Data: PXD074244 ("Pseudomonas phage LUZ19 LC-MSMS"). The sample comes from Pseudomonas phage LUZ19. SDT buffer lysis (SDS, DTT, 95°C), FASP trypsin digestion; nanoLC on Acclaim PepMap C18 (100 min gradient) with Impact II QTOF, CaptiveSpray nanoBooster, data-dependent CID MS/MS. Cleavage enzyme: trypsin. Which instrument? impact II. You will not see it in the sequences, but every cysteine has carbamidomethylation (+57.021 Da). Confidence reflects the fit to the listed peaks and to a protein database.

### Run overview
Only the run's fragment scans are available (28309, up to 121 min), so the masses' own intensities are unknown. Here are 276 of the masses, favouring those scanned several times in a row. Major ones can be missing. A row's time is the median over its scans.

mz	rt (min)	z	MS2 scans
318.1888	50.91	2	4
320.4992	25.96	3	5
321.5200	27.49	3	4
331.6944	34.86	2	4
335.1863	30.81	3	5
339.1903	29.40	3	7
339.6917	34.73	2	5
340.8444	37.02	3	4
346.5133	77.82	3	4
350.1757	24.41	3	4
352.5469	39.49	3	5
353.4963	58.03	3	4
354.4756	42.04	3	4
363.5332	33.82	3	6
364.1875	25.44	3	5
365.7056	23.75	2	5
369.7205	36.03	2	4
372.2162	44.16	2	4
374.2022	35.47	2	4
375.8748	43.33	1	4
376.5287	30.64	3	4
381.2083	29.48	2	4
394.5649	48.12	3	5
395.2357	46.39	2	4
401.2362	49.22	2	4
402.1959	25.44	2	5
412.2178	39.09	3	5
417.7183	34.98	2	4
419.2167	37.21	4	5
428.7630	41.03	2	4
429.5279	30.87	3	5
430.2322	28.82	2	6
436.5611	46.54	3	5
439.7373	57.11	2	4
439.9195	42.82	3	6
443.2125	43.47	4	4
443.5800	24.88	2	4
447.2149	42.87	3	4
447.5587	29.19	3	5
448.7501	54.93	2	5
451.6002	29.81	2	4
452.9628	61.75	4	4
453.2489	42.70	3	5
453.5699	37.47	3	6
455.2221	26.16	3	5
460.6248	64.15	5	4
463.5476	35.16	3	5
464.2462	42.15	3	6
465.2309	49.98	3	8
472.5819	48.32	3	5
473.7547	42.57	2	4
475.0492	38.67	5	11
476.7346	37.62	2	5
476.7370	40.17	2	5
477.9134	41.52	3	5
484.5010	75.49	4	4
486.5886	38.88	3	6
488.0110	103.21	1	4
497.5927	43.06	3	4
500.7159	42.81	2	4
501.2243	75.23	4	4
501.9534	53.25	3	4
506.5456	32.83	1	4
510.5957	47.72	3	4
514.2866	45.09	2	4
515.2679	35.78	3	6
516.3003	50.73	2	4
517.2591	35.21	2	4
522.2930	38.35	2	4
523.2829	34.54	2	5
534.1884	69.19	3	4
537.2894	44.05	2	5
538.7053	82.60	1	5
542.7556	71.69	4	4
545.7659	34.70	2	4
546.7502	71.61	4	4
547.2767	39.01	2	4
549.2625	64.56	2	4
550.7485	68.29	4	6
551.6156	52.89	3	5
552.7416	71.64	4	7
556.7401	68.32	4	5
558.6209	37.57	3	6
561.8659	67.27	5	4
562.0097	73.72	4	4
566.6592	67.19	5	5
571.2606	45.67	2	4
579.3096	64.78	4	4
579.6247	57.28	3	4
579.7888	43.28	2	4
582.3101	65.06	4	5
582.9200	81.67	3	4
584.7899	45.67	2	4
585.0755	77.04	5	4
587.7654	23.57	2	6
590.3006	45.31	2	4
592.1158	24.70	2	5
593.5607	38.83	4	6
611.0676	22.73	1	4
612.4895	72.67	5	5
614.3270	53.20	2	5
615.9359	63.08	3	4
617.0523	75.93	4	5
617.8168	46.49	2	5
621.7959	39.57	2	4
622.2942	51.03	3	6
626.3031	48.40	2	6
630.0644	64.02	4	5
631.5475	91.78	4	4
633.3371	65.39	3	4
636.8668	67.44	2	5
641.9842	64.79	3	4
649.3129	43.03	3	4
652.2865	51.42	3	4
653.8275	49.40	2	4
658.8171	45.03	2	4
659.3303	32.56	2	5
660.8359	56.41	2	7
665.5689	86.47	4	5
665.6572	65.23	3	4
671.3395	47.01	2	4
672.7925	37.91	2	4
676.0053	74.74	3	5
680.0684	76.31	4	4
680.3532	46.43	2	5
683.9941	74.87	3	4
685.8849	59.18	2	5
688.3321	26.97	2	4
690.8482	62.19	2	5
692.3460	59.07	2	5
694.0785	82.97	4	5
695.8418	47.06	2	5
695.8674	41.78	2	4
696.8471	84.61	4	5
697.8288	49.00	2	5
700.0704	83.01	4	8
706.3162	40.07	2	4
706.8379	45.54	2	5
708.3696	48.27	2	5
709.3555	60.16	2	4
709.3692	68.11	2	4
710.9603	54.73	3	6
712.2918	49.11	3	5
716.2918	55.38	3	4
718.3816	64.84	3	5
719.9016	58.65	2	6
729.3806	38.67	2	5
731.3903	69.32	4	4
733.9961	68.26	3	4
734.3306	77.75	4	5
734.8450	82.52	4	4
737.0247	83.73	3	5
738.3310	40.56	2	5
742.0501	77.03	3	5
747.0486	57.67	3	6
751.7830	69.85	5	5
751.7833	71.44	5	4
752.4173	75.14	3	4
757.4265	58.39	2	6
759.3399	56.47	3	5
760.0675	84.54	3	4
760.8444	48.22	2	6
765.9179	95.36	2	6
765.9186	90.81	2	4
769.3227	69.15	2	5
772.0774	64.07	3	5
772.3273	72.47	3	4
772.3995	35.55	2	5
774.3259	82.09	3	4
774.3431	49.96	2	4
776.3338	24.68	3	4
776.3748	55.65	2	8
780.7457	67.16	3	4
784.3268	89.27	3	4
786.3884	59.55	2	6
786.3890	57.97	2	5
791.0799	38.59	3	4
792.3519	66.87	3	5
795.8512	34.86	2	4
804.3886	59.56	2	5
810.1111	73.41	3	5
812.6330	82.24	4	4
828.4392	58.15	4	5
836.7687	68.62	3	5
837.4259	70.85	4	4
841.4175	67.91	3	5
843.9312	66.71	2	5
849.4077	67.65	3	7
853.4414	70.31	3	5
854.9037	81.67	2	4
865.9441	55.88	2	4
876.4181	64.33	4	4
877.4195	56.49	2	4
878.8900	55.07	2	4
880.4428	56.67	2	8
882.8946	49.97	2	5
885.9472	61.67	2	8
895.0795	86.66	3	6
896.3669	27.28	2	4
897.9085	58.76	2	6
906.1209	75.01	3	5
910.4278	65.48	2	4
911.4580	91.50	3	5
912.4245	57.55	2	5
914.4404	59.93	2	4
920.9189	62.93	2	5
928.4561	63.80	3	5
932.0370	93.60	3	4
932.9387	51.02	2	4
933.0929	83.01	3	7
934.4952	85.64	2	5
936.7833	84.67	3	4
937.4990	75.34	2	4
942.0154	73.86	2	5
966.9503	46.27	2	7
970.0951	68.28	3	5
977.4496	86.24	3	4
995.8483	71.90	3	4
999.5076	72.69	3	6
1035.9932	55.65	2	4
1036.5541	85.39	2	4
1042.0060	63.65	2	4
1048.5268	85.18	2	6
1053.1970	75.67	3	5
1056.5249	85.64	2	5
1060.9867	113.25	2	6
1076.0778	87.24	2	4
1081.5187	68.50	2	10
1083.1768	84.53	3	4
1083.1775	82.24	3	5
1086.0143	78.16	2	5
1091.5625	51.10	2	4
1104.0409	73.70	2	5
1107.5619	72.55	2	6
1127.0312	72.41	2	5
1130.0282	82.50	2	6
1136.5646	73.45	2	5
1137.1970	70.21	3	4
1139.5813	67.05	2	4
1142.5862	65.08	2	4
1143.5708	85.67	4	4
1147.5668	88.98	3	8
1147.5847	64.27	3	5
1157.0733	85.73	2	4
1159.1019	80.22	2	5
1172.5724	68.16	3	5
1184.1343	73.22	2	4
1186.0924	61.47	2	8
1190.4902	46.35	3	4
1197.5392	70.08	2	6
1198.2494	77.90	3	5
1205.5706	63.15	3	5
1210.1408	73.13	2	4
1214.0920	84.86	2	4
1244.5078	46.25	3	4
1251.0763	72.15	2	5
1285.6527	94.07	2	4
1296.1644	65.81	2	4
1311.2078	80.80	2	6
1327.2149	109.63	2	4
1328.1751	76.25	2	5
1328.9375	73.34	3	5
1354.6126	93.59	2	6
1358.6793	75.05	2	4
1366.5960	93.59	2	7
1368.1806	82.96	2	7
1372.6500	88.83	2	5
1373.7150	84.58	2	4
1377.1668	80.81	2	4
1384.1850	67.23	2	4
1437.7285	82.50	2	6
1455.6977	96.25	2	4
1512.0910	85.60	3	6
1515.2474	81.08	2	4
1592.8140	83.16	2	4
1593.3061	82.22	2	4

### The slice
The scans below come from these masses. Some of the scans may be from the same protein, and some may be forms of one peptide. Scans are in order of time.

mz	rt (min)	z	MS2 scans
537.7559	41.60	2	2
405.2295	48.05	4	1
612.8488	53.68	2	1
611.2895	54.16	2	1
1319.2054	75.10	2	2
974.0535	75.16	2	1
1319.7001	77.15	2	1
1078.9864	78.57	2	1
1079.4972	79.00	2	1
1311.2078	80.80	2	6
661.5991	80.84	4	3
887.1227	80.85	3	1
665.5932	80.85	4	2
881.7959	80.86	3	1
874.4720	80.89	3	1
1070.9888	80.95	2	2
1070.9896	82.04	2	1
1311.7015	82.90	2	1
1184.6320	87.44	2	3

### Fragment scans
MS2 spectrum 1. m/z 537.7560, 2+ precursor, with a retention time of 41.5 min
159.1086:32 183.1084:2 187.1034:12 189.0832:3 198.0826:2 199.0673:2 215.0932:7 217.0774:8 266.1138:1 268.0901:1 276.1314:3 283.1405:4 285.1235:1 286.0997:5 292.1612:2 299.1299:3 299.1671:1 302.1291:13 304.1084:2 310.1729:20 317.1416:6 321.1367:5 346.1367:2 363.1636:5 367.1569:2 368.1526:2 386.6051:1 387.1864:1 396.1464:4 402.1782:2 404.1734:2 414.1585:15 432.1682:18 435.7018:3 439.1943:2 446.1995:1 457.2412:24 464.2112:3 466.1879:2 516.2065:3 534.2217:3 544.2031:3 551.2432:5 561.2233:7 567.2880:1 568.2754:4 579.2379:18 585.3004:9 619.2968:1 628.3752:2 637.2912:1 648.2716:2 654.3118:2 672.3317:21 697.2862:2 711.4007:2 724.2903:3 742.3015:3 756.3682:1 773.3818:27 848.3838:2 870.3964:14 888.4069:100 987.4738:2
Fragment ions:
m/z 276.13: int(QF)
m/z 302.13: b3
m/z 310.17: y2
m/z 317.14: int(TSQ)
m/z 363.16: int(SQF)
m/z 432.17: int(DTSQ)
m/z 435.70: y7-H2O++
m/z 439.19: int(QFY)
m/z 457.24: y3
m/z 464.21: int(TSQF)
m/z 567.29: y4-H2O
m/z 568.28: y4-NH3
m/z 585.30: y4
m/z 672.33: y5
m/z 773.38: y6
m/z 870.40: y7-H2O
m/z 888.41: y7
m/z 987.47: y8
Match: SVDTSQFYK - 0.99
Protein: Head-tail connector protein (gp30, A9J7B4)

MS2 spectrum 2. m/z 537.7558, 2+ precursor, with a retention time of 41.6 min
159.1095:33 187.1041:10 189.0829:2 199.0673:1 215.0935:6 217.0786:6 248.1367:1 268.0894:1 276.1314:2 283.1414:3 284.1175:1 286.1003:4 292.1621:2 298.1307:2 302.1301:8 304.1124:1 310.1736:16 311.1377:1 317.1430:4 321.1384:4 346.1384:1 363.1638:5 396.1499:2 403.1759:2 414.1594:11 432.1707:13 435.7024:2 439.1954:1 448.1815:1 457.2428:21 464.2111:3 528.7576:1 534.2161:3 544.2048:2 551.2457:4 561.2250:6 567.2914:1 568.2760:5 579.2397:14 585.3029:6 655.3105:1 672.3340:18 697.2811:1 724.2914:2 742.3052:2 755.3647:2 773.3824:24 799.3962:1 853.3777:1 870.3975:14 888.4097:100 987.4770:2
The same precursor as scan 1 and at about the same time. The peaks in common include scan 1's b3, y2, y3, y4, y5, y6, y7 and y8.
Fragment ions:
m/z 187.10: b2
m/z 248.14: int(QF-CO)
m/z 276.13: int(QF)
m/z 283.14: int(FY-CO)
m/z 286.10: int(DTS-H2O)
m/z 292.16: y2-H2O
m/z 302.13: b3
m/z 304.11: int(DTS)
m/z 310.17: y2
m/z 311.14: int(FY)
m/z 317.14: int(TSQ)
m/z 363.16: int(SQF)
m/z 403.18: b4
m/z 432.17: int(DTSQ)
m/z 435.70: y7-H2O++
m/z 439.20: int(QFY)
m/z 457.24: y3
m/z 464.21: int(TSQF)
m/z 528.76: prec-H2O++
m/z 567.29: y4-H2O
m/z 568.28: y4-NH3
m/z 585.30: y4
m/z 655.31: y5-NH3
m/z 672.33: y5
m/z 755.36: y6-H2O
m/z 773.38: y6
m/z 870.40: y7-H2O
m/z 888.41: y7
m/z 987.48: y8
Match: SVDTSQFYK - 0.99
Protein: Head-tail connector protein (gp30, A9J7B4)

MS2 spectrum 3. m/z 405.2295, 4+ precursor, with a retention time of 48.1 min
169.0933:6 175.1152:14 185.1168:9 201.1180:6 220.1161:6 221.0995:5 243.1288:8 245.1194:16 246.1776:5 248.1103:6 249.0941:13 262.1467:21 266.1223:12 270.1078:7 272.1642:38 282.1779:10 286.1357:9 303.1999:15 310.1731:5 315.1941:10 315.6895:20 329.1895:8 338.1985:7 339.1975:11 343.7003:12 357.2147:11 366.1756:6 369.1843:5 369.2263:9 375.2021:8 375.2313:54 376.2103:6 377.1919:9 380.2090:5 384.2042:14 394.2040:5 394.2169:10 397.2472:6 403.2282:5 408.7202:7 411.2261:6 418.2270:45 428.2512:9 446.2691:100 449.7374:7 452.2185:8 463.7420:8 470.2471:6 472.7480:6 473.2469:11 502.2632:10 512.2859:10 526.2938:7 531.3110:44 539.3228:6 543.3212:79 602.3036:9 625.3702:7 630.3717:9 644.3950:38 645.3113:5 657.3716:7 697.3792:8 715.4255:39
Fragment ions:
m/z 175.12: y1
m/z 245.12: y2-NH3
m/z 248.11: b2-H2O
m/z 249.09: b2-NH3
m/z 262.15: y2
m/z 266.12: b2
m/z 272.16: y5++
m/z 282.18: int(PAI)
m/z 329.19: b6-H2O++
m/z 338.20: b6++
m/z 339.20: int(GLPA)
m/z 357.21: y7++
m/z 375.23: y3
m/z 376.21: b3-H2O
m/z 377.19: b3-NH3
m/z 394.20: b7-NH3++
m/z 394.22: b3
m/z 446.27: y4
m/z 463.74: y9-NH3++
m/z 472.75: b9-H2O++
m/z 526.29: y5-NH3
m/z 543.32: y5
m/z 657.37: b6-H2O
Match: QHKPAIETGLPALSR - 0.99
Protein: Head-tail connector protein (gp30, A9J7B4)

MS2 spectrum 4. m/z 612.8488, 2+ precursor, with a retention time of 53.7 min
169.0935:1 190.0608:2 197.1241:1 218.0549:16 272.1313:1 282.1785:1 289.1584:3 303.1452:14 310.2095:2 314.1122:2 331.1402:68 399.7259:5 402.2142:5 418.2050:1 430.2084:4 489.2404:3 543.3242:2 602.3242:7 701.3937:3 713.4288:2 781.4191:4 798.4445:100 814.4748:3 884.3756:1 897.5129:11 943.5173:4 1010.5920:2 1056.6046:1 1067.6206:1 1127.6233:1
Fragment ions:
m/z 282.18: b3
m/z 543.32: y5
m/z 713.43: y7
m/z 814.47: y8
m/z 943.52: y9
m/z 1056.60: y10
m/z 1127.62: y11
Match: PAIETGLPALSR - 0.90
Protein: Head-tail connector protein (gp30, A9J7B4)

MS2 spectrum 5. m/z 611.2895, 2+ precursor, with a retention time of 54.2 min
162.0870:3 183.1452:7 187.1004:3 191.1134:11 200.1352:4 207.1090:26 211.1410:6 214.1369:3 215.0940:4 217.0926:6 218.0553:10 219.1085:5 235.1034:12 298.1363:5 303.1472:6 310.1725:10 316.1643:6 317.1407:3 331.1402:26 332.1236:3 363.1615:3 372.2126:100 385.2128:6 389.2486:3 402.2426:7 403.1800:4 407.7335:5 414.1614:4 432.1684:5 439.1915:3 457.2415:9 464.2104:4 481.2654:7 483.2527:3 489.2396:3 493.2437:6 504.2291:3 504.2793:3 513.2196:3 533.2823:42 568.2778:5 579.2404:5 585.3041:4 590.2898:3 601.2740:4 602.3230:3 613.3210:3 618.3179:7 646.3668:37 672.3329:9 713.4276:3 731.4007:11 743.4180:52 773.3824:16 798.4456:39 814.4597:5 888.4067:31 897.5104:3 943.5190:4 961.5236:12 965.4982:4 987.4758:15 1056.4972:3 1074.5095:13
Relative to scan 1, this peptide measures about 147.07 Da heavier. Shared peaks include scan 1's y2, y3, y4, y5, y6, y7 and y8.
Fragment ions:
m/z 207.11: a2
m/z 235.10: b2
m/z 310.17: y2
m/z 316.16: b3-H2O
m/z 403.18: int(SVDT)
m/z 432.17: int(DTSQ)
m/z 457.24: y3
m/z 464.21: int(TSQF)
m/z 568.28: y4-NH3
m/z 585.30: y4
m/z 672.33: y5
m/z 773.38: y6
m/z 888.41: y7
m/z 987.48: y8
m/z 1056.50: y9-H2O
m/z 1074.51: y9
Match: FSVDTSQFYK - 0.99
Protein: Head-tail connector protein (gp30, A9J7B4)

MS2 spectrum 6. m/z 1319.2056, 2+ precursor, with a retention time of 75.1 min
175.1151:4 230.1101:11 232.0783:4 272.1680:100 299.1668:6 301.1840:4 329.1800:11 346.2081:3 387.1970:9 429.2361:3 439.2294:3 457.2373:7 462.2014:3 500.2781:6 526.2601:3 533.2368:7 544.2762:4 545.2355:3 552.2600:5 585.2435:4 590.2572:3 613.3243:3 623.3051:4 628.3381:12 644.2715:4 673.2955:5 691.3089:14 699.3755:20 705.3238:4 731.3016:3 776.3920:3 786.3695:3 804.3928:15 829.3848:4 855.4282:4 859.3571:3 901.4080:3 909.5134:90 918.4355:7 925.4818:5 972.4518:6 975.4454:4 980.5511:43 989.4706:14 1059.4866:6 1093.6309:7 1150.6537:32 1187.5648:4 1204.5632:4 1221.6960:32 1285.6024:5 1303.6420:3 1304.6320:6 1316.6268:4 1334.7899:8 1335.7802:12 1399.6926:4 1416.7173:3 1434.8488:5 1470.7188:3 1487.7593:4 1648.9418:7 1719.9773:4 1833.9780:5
Fragment ions:
m/z 230.11: b3
m/z 272.17: y2
m/z 301.18: a4
m/z 329.18: b4
m/z 387.20: y3
m/z 439.23: b5-H2O
m/z 457.24: b5
m/z 462.20: int(VQSM[+15.9949])
m/z 500.28: y4
m/z 526.26: b6-H2O
m/z 544.28: b6
m/z 628.34: y5
m/z 673.30: b7-H2O
m/z 691.31: b7
m/z 699.38: y6
m/z 776.39: a8
m/z 786.37: b8-H2O
m/z 804.39: b8
m/z 901.41: b9-NH3
m/z 909.51: y8
m/z 918.44: b9
m/z 972.45: b10-NH3
m/z 980.55: y9
m/z 989.47: b10
m/z 1059.49: b11-NH3
m/z 1093.63: y10
m/z 1150.65: y11
m/z 1204.56: b12
m/z 1221.70: y12
m/z 1285.60: b13-H2O
m/z 1303.64: b13
m/z 1334.79: y13
m/z 1399.69: b14-NH3
m/z 1416.72: b14
m/z 1470.72: b15-NH3
m/z 1487.76: b15
m/z 1648.94: y16
m/z 1719.98: y17
Match: SAAVQSM[+15.9949]LNASQVIAGLAPIAQLDPR - 0.99
Protein: Head-tail connector protein (gp30, A9J7B4)

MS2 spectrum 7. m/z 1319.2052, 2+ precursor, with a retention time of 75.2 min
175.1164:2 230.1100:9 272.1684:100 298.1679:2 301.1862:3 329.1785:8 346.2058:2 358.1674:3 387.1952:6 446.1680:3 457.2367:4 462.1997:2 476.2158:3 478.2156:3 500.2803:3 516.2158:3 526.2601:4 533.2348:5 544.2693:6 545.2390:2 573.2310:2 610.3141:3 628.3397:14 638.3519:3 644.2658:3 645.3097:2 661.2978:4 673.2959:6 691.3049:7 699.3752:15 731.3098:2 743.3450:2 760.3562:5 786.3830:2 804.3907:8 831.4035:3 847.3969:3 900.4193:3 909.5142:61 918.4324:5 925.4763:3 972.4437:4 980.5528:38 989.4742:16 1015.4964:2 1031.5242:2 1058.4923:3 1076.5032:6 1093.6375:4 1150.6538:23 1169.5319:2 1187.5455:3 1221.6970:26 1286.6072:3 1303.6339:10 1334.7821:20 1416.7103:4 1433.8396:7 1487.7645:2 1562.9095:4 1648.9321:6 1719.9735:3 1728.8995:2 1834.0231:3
Same precursor as scan 6 and at about the same time. Recurring here: that scan's y8, y9, y10, y11, y12, y13, y16 and y17.
Fragment ions:
m/z 175.12: y1
m/z 230.11: b3
m/z 272.17: y2
m/z 301.19: a4
m/z 329.18: b4
m/z 387.20: y3
m/z 457.24: b5
m/z 462.20: int(VQSM[+15.9949])
m/z 476.22: int(QSM[+15.9949]L)
m/z 500.28: y4
m/z 526.26: b6-H2O
m/z 544.27: b6
m/z 628.34: y5
m/z 638.35: int(PIAQLD)
m/z 673.30: b7-H2O
m/z 691.30: b7
m/z 699.38: y6
m/z 786.38: b8-H2O
m/z 804.39: b8
m/z 900.42: b9-H2O
m/z 909.51: y8
m/z 918.43: b9
m/z 925.48: b10-CH4SO
m/z 972.44: b10-NH3
m/z 980.55: y9
m/z 989.47: b10
m/z 1058.49: b11-H2O
m/z 1076.50: b11
m/z 1093.64: y10
m/z 1150.65: y11
m/z 1187.55: b12-NH3
m/z 1221.70: y12
m/z 1286.61: b13-NH3
m/z 1303.63: b13
m/z 1334.78: y13
m/z 1416.71: b14
m/z 1433.84: y14
m/z 1487.76: b15
m/z 1648.93: y16
m/z 1719.97: y17
m/z 1728.90: b18
m/z 1834.02: y18
Match: SAAVQSM[+15.9949]LNASQVIAGLAPIAQLDPR - 0.99
Protein: Head-tail connector protein (gp30, A9J7B4)

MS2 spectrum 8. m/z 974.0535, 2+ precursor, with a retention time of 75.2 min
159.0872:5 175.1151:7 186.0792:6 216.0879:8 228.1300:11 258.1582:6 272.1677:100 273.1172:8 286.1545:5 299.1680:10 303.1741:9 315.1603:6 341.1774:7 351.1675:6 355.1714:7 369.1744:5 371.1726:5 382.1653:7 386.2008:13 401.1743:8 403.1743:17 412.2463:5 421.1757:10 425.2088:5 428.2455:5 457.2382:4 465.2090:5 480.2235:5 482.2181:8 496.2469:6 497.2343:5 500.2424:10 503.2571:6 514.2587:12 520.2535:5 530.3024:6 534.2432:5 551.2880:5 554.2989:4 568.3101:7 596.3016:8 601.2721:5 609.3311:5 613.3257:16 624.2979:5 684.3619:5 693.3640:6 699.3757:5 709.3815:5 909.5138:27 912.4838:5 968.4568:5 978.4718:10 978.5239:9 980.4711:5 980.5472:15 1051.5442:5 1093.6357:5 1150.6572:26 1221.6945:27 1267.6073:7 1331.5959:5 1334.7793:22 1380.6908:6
Against scan 7, the neutral mass is about 690.30 Da lighter. The peaks in common include that scan's y2, y6, y8, y9, y10, y11, y12 and y13. Shifted by that mass: scan 7's b9 to 228.13 (b2 here), b10 to 299.17 (b3 here), b11 to 386.20 (b4 here), b13 to 613.33 (b6 here).
Fragment ions:
m/z 175.12: y1
m/z 228.13: b2
m/z 272.17: y2
m/z 273.12: int(NAS)
m/z 299.17: b3
m/z 369.17: b4-NH3
m/z 386.20: b4
m/z 401.17: int(NASQ)
m/z 428.25: int(SQVI)
m/z 496.25: b5-H2O
m/z 497.23: b5-NH3
m/z 514.26: b5
m/z 596.30: b6-NH3
m/z 613.33: b6
m/z 699.38: y6
m/z 709.38: b7-NH3
m/z 909.51: y8
m/z 980.55: y9
m/z 1093.64: y10
m/z 1150.66: y11
m/z 1221.69: y12
m/z 1334.78: y13
Match: LNASQVIAGLAPIAQLDPR - 0.99
Protein: Head-tail connector protein (gp30, A9J7B4)

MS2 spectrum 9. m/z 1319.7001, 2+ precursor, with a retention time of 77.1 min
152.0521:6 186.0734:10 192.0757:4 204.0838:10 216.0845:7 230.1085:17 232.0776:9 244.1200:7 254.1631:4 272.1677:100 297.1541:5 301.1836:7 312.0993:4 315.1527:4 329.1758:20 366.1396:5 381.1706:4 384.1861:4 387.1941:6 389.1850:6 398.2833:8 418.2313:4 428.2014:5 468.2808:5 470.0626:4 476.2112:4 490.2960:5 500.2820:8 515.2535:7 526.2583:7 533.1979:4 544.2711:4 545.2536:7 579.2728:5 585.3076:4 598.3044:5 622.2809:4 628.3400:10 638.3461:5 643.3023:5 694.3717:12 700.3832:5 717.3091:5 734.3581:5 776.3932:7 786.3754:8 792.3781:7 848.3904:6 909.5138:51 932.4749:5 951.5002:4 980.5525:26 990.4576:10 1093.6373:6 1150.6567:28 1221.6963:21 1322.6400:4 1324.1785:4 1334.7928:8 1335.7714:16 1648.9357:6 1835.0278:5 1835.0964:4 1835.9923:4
Compared with scan 6, the neutral mass is about 0.99 Da heavier. Shared peaks include that scan's y5, y8, y9, y10, y11, y12, y13 and y16. Moved by the same mass: scan 6's b10 to 990.46.
Fragment ions:
m/z 254.16: y2-H2O
m/z 272.17: y2
m/z 329.18: b4
m/z 387.19: y3
m/z 500.28: y4
m/z 526.26: b6-H2O
m/z 544.27: b6
m/z 628.34: y5
m/z 638.35: int(PIAQLD)
m/z 786.38: b8-H2O
m/z 909.51: y8
m/z 980.55: y9
m/z 990.46: b10
m/z 1093.64: y10
m/z 1150.66: y11
m/z 1221.70: y12
m/z 1334.79: y13
m/z 1648.94: y16
Match: SAAVQSM[+15.9949]LN[+0.9840]ASQVIAGLAPIAQLDPR - 0.75; or SAAVQSM[+15.9949]LNASQVIAGLAPIAQLDPR as its M+1 isotope - 0.20
Protein: Head-tail connector protein (gp30, A9J7B4)

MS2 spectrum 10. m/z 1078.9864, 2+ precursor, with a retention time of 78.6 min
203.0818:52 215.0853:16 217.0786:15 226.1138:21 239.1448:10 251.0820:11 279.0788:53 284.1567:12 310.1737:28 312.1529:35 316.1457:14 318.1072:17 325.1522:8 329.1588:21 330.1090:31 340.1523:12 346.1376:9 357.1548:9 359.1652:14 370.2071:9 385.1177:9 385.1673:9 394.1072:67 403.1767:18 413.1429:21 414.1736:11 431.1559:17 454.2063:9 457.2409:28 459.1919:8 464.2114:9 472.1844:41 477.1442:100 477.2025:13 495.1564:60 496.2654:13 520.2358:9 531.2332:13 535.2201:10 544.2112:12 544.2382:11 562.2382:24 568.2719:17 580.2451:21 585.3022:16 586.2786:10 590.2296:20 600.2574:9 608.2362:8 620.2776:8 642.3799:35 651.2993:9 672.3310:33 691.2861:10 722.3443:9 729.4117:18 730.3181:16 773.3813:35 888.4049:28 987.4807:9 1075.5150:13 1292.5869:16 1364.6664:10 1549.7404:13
Compared with scan 5, this peptide measures about 935.39 Da heavier. Shared peaks include scan 5's y2, y3, y4, y5, y6, y7 and y8.
Fragment ions:
m/z 215.09: b2-CH4SO
m/z 217.08: int(DT)
m/z 251.08: a2
m/z 279.08: b2
m/z 310.17: y2
m/z 316.15: int(VDT)
m/z 329.16: int(WAA)
m/z 330.11: b3-CH4SO
m/z 394.11: b3
m/z 403.18: int(SVDT)
m/z 431.16: b4-CH4SO
m/z 457.24: y3
m/z 464.21: int(TSQF)
m/z 477.14: b4-H2O
m/z 495.16: b4
m/z 544.24: b5-CH4SO
m/z 568.27: y4-NH3
m/z 580.25: a5
m/z 585.30: y4
m/z 590.23: b5-H2O
m/z 608.24: b5
m/z 672.33: y5
m/z 730.32: b6-CH4SO
m/z 773.38: y6
m/z 888.40: y7
m/z 987.48: y8
m/z 1292.59: y11
m/z 1549.74: y13
Match: M[+15.9949]MDTIWAAFSVDTSQFYK - 0.65; or MM[+15.9949]DTIWAAFSVDTSQFYK - 0.35
Localization is not certain.
Protein: Head-tail connector protein (gp30, A9J7B4)

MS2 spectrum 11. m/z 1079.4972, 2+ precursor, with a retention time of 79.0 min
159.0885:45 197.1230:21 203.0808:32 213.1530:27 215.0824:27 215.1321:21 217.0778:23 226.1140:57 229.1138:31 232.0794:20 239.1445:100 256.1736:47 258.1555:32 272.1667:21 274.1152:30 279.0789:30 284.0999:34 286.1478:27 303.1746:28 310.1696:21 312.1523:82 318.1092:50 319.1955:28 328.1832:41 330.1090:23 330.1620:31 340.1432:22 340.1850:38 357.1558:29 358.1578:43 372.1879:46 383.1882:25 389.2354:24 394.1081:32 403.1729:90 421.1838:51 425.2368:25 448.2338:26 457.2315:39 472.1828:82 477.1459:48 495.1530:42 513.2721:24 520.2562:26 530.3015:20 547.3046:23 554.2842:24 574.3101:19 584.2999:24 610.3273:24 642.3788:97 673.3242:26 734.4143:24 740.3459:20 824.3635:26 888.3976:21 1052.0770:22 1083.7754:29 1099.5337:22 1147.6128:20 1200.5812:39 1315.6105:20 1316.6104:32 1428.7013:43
Fragment ions:
m/z 279.08: b2
m/z 330.11: b3-CH4SO
m/z 394.11: b3
m/z 477.15: b4-H2O
m/z 495.15: b4
m/z 673.32: y12-H2O++
m/z 888.40: y7
Match: MM[+15.9949]DTIWAAFSVDTSQFYK as its M+1 isotope - 0.15; or M[+15.9949]MDTIWAAFSVDTSQFYK as its M+1 isotope - 0.10; or none of these - 0.75
Localization is not certain.
Protein: Head-tail connector protein (gp30, A9J7B4), if the peptide is right

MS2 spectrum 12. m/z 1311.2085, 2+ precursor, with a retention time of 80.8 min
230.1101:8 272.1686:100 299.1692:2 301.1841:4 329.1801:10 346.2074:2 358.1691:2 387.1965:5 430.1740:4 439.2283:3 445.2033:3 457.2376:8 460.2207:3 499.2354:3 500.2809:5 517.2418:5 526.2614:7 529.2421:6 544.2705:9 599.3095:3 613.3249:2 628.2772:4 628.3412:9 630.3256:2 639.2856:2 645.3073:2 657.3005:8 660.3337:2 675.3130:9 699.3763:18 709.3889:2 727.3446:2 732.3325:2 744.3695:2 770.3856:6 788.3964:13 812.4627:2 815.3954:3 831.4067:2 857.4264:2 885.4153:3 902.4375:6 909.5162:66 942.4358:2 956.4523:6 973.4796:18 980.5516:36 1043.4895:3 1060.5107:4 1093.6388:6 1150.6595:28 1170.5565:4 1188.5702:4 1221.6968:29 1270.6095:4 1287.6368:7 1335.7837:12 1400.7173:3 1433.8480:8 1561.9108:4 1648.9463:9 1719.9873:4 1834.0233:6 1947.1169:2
Against scan 7, the neutral mass is about 15.99 Da lighter. Shared peaks include that scan's y9, y10, y11, y12, y14, y16, y17 and y18. Moved by the same mass: scan 7's b7 to 675.31, b8 to 788.40, b9 to 902.44, b10 to 973.48, b11 to 1060.51.
Fragment ions:
m/z 230.11: b3
m/z 272.17: y2
m/z 299.17: int(AVQ)
m/z 329.18: b4
m/z 387.20: y3
m/z 439.23: b5-H2O
m/z 457.24: b5
m/z 460.22: int(QSML)
m/z 500.28: y4
m/z 526.26: b6-H2O
m/z 544.27: b6
m/z 628.34: y5
m/z 657.30: b7-H2O
m/z 675.31: b7
m/z 699.38: y6
m/z 770.39: b8-H2O
m/z 788.40: b8
m/z 812.46: y7
m/z 885.42: b9-NH3
m/z 902.44: b9
m/z 909.52: y8
m/z 956.45: b10-NH3
m/z 973.48: b10
m/z 980.55: y9
m/z 1043.49: b11-NH3
m/z 1060.51: b11
m/z 1093.64: y10
m/z 1150.66: y11
m/z 1170.56: b12-H2O
m/z 1188.57: b12
m/z 1221.70: y12
m/z 1270.61: b13-NH3
m/z 1287.64: b13
m/z 1400.72: b14
m/z 1433.85: y14
m/z 1561.91: y15
m/z 1648.95: y16
m/z 1719.99: y17
m/z 1834.02: y18
m/z 1947.12: y19
Match: SAAVQSMLNASQVIAGLAPIAQLDPR - 0.99
Protein: Head-tail connector protein (gp30, A9J7B4)

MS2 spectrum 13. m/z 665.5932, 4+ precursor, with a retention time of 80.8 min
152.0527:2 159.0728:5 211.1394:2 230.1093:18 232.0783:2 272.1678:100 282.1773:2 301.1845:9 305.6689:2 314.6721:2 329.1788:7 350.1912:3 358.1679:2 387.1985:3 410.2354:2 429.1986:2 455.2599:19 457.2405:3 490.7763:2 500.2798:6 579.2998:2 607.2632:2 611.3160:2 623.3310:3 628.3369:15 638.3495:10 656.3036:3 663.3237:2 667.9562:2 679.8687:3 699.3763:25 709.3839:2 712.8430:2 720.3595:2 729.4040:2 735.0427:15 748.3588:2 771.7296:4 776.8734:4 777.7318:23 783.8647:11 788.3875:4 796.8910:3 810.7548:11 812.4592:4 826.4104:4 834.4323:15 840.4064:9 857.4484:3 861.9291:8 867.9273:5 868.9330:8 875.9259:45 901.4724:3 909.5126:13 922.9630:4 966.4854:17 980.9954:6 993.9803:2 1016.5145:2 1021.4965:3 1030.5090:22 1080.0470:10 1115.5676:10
Fragment ions: none made
Match: no confident match

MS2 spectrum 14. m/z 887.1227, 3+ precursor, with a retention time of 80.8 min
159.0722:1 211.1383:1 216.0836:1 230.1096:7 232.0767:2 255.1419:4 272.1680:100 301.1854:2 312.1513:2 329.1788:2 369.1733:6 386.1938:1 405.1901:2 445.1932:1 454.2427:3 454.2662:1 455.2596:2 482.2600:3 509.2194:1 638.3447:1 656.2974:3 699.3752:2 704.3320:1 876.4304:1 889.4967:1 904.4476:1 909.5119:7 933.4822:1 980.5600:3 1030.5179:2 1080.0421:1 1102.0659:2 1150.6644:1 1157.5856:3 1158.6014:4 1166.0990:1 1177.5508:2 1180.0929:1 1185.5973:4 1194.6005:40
Fragment ions: none made
Match: none found

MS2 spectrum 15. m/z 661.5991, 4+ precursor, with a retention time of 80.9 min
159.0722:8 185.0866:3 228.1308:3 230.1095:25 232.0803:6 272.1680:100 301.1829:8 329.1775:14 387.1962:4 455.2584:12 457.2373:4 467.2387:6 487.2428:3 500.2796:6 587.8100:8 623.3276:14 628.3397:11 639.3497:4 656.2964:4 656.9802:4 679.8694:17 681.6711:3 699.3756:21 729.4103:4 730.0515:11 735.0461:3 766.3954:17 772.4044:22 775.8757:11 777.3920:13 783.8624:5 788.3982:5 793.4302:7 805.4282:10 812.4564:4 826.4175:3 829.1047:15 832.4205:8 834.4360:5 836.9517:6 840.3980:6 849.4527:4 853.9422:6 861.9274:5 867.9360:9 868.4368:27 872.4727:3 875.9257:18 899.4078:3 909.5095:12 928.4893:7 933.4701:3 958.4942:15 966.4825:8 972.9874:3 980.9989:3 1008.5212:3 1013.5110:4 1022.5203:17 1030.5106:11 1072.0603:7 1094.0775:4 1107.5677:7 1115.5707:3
Fragment ions: none made
Match: unassigned

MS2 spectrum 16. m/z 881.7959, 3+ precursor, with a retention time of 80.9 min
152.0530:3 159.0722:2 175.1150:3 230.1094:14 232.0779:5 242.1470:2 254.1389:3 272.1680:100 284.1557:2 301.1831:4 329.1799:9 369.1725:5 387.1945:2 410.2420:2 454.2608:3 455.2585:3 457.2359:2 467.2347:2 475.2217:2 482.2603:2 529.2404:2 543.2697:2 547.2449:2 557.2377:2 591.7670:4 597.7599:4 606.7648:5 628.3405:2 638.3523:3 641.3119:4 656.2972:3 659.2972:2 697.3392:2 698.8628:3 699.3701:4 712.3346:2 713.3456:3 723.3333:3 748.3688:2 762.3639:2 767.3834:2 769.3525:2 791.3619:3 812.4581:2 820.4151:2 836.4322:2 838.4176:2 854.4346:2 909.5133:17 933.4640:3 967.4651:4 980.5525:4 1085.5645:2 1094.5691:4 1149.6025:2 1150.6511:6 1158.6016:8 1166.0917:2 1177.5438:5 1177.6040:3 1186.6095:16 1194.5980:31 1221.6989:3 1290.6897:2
Fragment ions: none made
Match: unknown

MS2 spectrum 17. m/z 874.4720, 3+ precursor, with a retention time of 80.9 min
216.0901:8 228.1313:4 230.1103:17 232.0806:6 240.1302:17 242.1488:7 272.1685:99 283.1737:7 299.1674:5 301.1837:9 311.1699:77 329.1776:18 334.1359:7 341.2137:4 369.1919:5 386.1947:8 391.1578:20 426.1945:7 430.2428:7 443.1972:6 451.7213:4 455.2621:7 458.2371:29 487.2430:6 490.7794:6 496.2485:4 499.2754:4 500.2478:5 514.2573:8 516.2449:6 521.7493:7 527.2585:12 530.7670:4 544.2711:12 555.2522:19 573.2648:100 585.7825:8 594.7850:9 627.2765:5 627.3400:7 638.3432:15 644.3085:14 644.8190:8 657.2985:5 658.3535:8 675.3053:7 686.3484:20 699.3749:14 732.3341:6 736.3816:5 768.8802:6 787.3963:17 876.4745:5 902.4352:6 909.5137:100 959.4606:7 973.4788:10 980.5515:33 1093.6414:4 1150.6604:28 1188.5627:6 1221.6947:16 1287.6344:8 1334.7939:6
Same neutral mass as scan 12, in a different charge state and at about the same time. Shared peaks include scan 12's b13, y2, y6, y8, y9, y10, y11 and y12.
Fragment ions:
m/z 230.11: b3
m/z 242.15: int(QL)
m/z 272.17: y2
m/z 311.17: b4-H2O
m/z 329.18: b4
m/z 369.19: y3-H2O
m/z 455.26: y8++
m/z 490.78: y9++
m/z 544.27: b6
m/z 657.30: b7-H2O
m/z 675.31: b7
m/z 699.37: y6
m/z 902.44: b9
m/z 909.51: y8
m/z 973.48: b10
m/z 980.55: y9
m/z 1093.64: y10
m/z 1150.66: y11
m/z 1188.56: b12
m/z 1221.69: y12
m/z 1287.63: b13
m/z 1334.79: y13
Match: SAAVQSMLNASQVIAGLAPIAQLDPR - 0.99
Protein: Head-tail connector protein (gp30, A9J7B4)

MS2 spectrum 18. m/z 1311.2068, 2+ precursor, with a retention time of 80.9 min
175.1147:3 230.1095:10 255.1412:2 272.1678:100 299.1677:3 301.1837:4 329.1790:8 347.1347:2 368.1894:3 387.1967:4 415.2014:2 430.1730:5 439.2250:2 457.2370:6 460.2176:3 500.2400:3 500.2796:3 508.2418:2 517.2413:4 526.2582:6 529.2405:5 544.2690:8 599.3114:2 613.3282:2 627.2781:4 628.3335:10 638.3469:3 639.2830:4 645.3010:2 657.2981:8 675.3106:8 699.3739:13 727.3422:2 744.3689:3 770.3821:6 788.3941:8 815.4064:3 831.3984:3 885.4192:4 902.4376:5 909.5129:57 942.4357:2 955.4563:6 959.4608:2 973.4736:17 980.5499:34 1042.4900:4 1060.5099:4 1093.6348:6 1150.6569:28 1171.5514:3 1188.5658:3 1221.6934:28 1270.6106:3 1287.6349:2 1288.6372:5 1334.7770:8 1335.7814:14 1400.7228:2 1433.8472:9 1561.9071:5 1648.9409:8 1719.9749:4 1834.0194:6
Same precursor as scan 12 and at about the same time. The peaks in common include scan 12's y10, y11, y12, y14, y15, y16, y17 and y18.
Fragment ions:
m/z 230.11: b3
m/z 255.14: y2-NH3
m/z 272.17: y2
m/z 301.18: a4
m/z 329.18: b4
m/z 347.13: int(QSM)
m/z 387.20: y3
m/z 439.23: b5-H2O
m/z 457.24: b5
m/z 460.22: int(QSML)
m/z 500.28: y4
m/z 526.26: b6-H2O
m/z 544.27: b6
m/z 628.33: y5
m/z 638.35: int(PIAQLD)
m/z 657.30: b7-H2O
m/z 675.31: b7
m/z 699.37: y6
m/z 770.38: b8-H2O
m/z 788.39: b8
m/z 885.42: b9-NH3
m/z 902.44: b9
m/z 909.51: y8
m/z 955.46: b10-H2O
m/z 973.47: b10
m/z 980.55: y9
m/z 1042.49: b11-H2O
m/z 1060.51: b11
m/z 1093.63: y10
m/z 1150.66: y11
m/z 1171.55: b12-NH3
m/z 1188.57: b12
m/z 1221.69: y12
m/z 1270.61: b13-NH3
m/z 1287.63: b13
m/z 1334.78: y13
m/z 1400.72: b14
m/z 1433.85: y14
m/z 1561.91: y15
m/z 1648.94: y16
m/z 1719.97: y17
m/z 1834.02: y18
Match: SAAVQSMLNASQVIAGLAPIAQLDPR - 0.99
Protein: Head-tail connector protein (gp30, A9J7B4)

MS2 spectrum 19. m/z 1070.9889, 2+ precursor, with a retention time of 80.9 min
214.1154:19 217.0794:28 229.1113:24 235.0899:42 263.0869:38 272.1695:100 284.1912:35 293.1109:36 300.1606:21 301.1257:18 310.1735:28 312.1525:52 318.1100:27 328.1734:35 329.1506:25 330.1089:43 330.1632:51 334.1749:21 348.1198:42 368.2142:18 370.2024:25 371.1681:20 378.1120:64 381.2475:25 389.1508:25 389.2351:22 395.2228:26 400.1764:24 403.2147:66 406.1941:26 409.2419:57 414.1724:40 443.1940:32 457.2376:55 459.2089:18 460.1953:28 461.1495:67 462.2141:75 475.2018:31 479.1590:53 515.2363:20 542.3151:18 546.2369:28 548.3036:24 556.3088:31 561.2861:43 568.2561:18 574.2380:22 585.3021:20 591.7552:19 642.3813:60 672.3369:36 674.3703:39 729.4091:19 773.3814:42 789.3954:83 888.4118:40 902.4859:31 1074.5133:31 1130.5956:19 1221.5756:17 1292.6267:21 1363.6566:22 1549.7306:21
Against scan 5, this peptide measures about 919.40 Da heavier. The peaks in common include scan 5's y2, y3, y4, y5, y6, y7 and y9.
Fragment ions:
m/z 235.09: a2
m/z 263.09: b2
m/z 310.17: y2
m/z 312.15: int(DTI-H2O)
m/z 330.11: int(MDT-H2O)
m/z 330.16: int(DTI)
m/z 334.17: int(FSV)
m/z 348.12: int(MDT)
m/z 378.11: b3
m/z 457.24: y3
m/z 461.15: b4-H2O
m/z 479.16: b4
m/z 574.24: b5-H2O
m/z 585.30: y4
m/z 672.34: y5
m/z 773.38: y6
m/z 888.41: y7
m/z 1074.51: y9
m/z 1221.58: y10
m/z 1292.63: y11
m/z 1363.66: y12
m/z 1549.73: y13
Match: MMDTIWAAFSVDTSQFYK - 0.99
Protein: Head-tail connector protein (gp30, A9J7B4)

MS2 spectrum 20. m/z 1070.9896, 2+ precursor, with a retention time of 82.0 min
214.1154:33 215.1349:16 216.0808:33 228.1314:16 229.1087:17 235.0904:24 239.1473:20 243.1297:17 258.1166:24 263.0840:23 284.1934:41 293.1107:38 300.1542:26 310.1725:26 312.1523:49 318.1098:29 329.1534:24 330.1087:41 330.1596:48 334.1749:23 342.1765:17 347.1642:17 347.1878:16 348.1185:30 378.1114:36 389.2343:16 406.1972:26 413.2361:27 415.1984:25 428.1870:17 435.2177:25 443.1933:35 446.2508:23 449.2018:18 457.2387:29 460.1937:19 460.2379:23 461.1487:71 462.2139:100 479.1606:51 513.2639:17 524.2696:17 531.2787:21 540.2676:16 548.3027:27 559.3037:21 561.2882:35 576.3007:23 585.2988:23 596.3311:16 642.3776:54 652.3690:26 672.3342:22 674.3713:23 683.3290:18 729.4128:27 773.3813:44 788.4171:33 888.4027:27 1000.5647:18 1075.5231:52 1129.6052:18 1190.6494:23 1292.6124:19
Same precursor as scan 19. Recurring here: that scan's b4, y2, y3, y4, y5, y6, y7 and y11.
Fragment ions:
m/z 235.09: a2
m/z 263.08: b2
m/z 310.17: y2
m/z 330.11: int(MDT-H2O)
m/z 334.17: int(FSV)
m/z 348.12: int(MDT)
m/z 378.11: b3
m/z 449.20: int(FSVD)
m/z 457.24: y3
m/z 461.15: b4-H2O
m/z 479.16: b4
m/z 585.30: y4
m/z 672.33: y5
m/z 773.38: y6
m/z 888.40: y7
m/z 1292.61: y11
Match: MMDTIWAAFSVDTSQFYK - 0.99
Protein: Head-tail connector protein (gp30, A9J7B4)

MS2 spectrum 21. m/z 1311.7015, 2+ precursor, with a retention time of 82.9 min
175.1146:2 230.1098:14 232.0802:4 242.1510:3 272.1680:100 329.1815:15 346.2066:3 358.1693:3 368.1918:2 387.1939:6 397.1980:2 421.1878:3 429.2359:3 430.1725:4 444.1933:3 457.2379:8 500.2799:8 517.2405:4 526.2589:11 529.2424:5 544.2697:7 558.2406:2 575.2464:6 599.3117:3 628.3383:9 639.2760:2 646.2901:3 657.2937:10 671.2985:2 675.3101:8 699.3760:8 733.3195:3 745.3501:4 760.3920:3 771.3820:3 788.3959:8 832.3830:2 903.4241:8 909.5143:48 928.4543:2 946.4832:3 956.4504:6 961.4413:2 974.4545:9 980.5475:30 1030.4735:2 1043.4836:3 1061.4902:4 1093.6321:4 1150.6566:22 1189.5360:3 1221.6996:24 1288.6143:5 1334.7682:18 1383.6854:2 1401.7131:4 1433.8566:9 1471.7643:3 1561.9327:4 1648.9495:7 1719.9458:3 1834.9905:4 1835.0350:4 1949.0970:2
Relative to scan 12, the neutral mass is about 0.99 Da heavier. The peaks in common include that scan's y6, y8, y9, y10, y11, y12, y14 and y16. Moved by the same mass: scan 12's b9 to 903.42, b10 to 974.45, b11 to 1061.49, b12 to 1189.54, b13 to 1288.61.
Fragment ions:
m/z 230.11: b3
m/z 242.15: int(QL)
m/z 272.17: y2
m/z 329.18: b4
m/z 387.19: y3
m/z 457.24: b5
m/z 500.28: y4
m/z 526.26: b6-H2O
m/z 544.27: b6
m/z 628.34: y5
m/z 657.29: b7-H2O
m/z 675.31: b7
m/z 699.38: y6
m/z 771.38: b8-NH3
m/z 788.40: b8
m/z 903.42: b9
m/z 909.51: y8
m/z 956.45: b10-H2O
m/z 974.45: b10
m/z 980.55: y9
m/z 1043.48: b11-H2O
m/z 1061.49: b11
m/z 1093.63: y10
m/z 1150.66: y11
m/z 1189.54: b12
m/z 1221.70: y12
m/z 1288.61: b13
m/z 1334.77: y13
m/z 1383.69: b14-H2O
m/z 1401.71: b14
m/z 1433.86: y14
m/z 1648.95: y16
m/z 1719.95: y17
m/z 1834.99: y18
Match: SAAVQSMLN[+0.9840]ASQVIAGLAPIAQLDPR - 0.99
Protein: Head-tail connector protein (gp30, A9J7B4)

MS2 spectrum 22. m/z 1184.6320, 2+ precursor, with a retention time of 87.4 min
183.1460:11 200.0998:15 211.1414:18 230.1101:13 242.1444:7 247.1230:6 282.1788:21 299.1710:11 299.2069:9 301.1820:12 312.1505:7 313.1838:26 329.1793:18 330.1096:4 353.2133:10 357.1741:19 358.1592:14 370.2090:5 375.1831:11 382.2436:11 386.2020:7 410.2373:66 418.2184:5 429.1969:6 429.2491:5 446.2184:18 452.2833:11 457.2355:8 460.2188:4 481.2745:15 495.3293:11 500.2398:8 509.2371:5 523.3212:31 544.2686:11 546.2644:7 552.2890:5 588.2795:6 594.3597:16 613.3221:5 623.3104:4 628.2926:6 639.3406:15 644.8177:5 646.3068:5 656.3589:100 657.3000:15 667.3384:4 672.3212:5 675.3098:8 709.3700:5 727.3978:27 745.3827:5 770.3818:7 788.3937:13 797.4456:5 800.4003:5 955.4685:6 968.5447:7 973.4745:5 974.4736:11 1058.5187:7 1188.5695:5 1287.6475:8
Compared with scan 17, this peptide measures about 253.14 Da lighter. Recurring here: that scan's b3, b4, b6, b7, b10, b12 and b13. Moved by the same mass: that scan's y6 to 446.22 (y4 here), y8 to 656.36 (y6 here), y9 to 727.40 (y7 here), y12 to 968.54 (y10 here).
Fragment ions:
m/z 211.14: int(PI)
m/z 230.11: b3
m/z 282.18: int(LAP)
m/z 299.17: int(AVQ)
m/z 313.18: int(IAQ)
m/z 329.18: b4
m/z 357.17: y3-H2O
m/z 358.16: y3-NH3
m/z 370.21: int(AAVQ)
m/z 375.18: y3
m/z 386.20: int(AVQS)
m/z 410.24: int(PIAQ)
m/z 429.20: y4-NH3
m/z 446.22: y4
m/z 457.24: b5
m/z 460.22: int(QSML)
m/z 523.32: int(PIAQL)
m/z 544.27: b6
m/z 639.34: y6-NH3
m/z 656.36: y6
m/z 657.30: b7-H2O
m/z 675.31: b7
m/z 727.40: y7
m/z 770.38: b8-H2O
m/z 788.39: b8
m/z 955.47: b10-H2O
m/z 968.54: y10
m/z 973.47: b10
m/z 1188.57: b12
m/z 1287.65: b13
Match: SAAVQSMLNASQVIAGLAPIAQLD - 0.99
Protein: Head-tail connector protein (gp30, A9J7B4)

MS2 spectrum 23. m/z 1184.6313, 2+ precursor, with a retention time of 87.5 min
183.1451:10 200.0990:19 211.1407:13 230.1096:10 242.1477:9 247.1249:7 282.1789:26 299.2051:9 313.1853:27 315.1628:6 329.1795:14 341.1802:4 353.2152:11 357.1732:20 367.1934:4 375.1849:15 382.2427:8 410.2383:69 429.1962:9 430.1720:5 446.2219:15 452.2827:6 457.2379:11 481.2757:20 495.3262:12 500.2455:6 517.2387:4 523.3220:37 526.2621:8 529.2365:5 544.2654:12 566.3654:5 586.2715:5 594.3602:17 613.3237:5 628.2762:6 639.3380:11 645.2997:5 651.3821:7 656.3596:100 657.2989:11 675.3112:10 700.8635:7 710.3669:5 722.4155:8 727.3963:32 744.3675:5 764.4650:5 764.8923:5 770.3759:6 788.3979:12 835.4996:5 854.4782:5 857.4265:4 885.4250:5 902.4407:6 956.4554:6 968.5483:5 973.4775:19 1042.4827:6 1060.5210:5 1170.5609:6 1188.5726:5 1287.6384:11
Same precursor as scan 22 and at about the same time. Recurring here: that scan's b10, b12, b13, y3, y4, y6, y7 and y10.
Fragment ions:
m/z 230.11: b3
m/z 242.15: int(QL)
m/z 247.12: y2
m/z 282.18: int(LAP)
m/z 313.19: int(IAQ)
m/z 315.16: int(VQS)
m/z 329.18: b4
m/z 353.22: int(APIA)
m/z 357.17: y3-H2O
m/z 375.18: y3
m/z 410.24: int(PIAQ)
m/z 429.20: y4-NH3
m/z 446.22: y4
m/z 457.24: b5
m/z 523.32: int(PIAQL)
m/z 526.26: b6-H2O
m/z 544.27: b6
m/z 639.34: y6-NH3
m/z 656.36: y6
m/z 657.30: b7-H2O
m/z 675.31: b7
m/z 710.37: y7-NH3
m/z 727.40: y7
m/z 770.38: b8-H2O
m/z 788.40: b8
m/z 885.43: b9-NH3
m/z 902.44: b9
m/z 956.46: b10-NH3
m/z 968.55: y10
m/z 973.48: b10
m/z 1042.48: b11-H2O
m/z 1060.52: b11
m/z 1170.56: b12-H2O
m/z 1188.57: b12
m/z 1287.64: b13
Match: SAAVQSMLNASQVIAGLAPIAQLD - 0.99
Protein: Head-tail connector protein (gp30, A9J7B4)

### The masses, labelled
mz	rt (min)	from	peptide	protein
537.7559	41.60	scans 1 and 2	SVDTSQFYK	gp30
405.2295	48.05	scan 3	QHKPAIETGLPALSR	gp30
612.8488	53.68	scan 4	PAIETGLPALSR	gp30
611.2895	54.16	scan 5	FSVDTSQFYK	gp30
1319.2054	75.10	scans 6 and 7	SAAVQSM[+15.9949]LNASQVIAGLAPIAQLDPR	gp30
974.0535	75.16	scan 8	LNASQVIAGLAPIAQLDPR	gp30
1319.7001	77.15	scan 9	SAAVQSM[+15.9949]LN[+0.9840]ASQVIAGLAPIAQLDPR (modification uncertain)	gp30
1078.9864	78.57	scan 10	M[+15.9949]MDTIWAAFSVDTSQFYK (site uncertain)	gp30
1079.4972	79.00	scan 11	MM[+15.9949]DTIWAAFSVDTSQFYK as its M+1 isotope (only a guess)	gp30, if the peptide is right
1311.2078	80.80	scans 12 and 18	SAAVQSMLNASQVIAGLAPIAQLDPR	gp30
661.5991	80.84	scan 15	unknown	-
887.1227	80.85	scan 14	unknown	-
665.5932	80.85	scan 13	unknown	-
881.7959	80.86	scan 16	unknown	-
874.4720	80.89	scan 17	SAAVQSMLNASQVIAGLAPIAQLDPR	gp30
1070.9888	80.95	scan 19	MMDTIWAAFSVDTSQFYK	gp30
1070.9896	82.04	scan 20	MMDTIWAAFSVDTSQFYK	gp30
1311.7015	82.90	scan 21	SAAVQSMLN[+0.9840]ASQVIAGLAPIAQLDPR	gp30
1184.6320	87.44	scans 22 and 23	SAAVQSMLNASQVIAGLAPIAQLD	gp30

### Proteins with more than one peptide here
- Scans 1, 2, 3, 4, 5, 6, 7, 8, 9, 10, 12, 17, 18, 19, 20, 21, 22 and 23: 8 peptides of Head-tail connector protein (gp30, A9J7B4). These scans cover residues 407-447 and 453-470 of its 510 residues. Scan 11 may belong here too.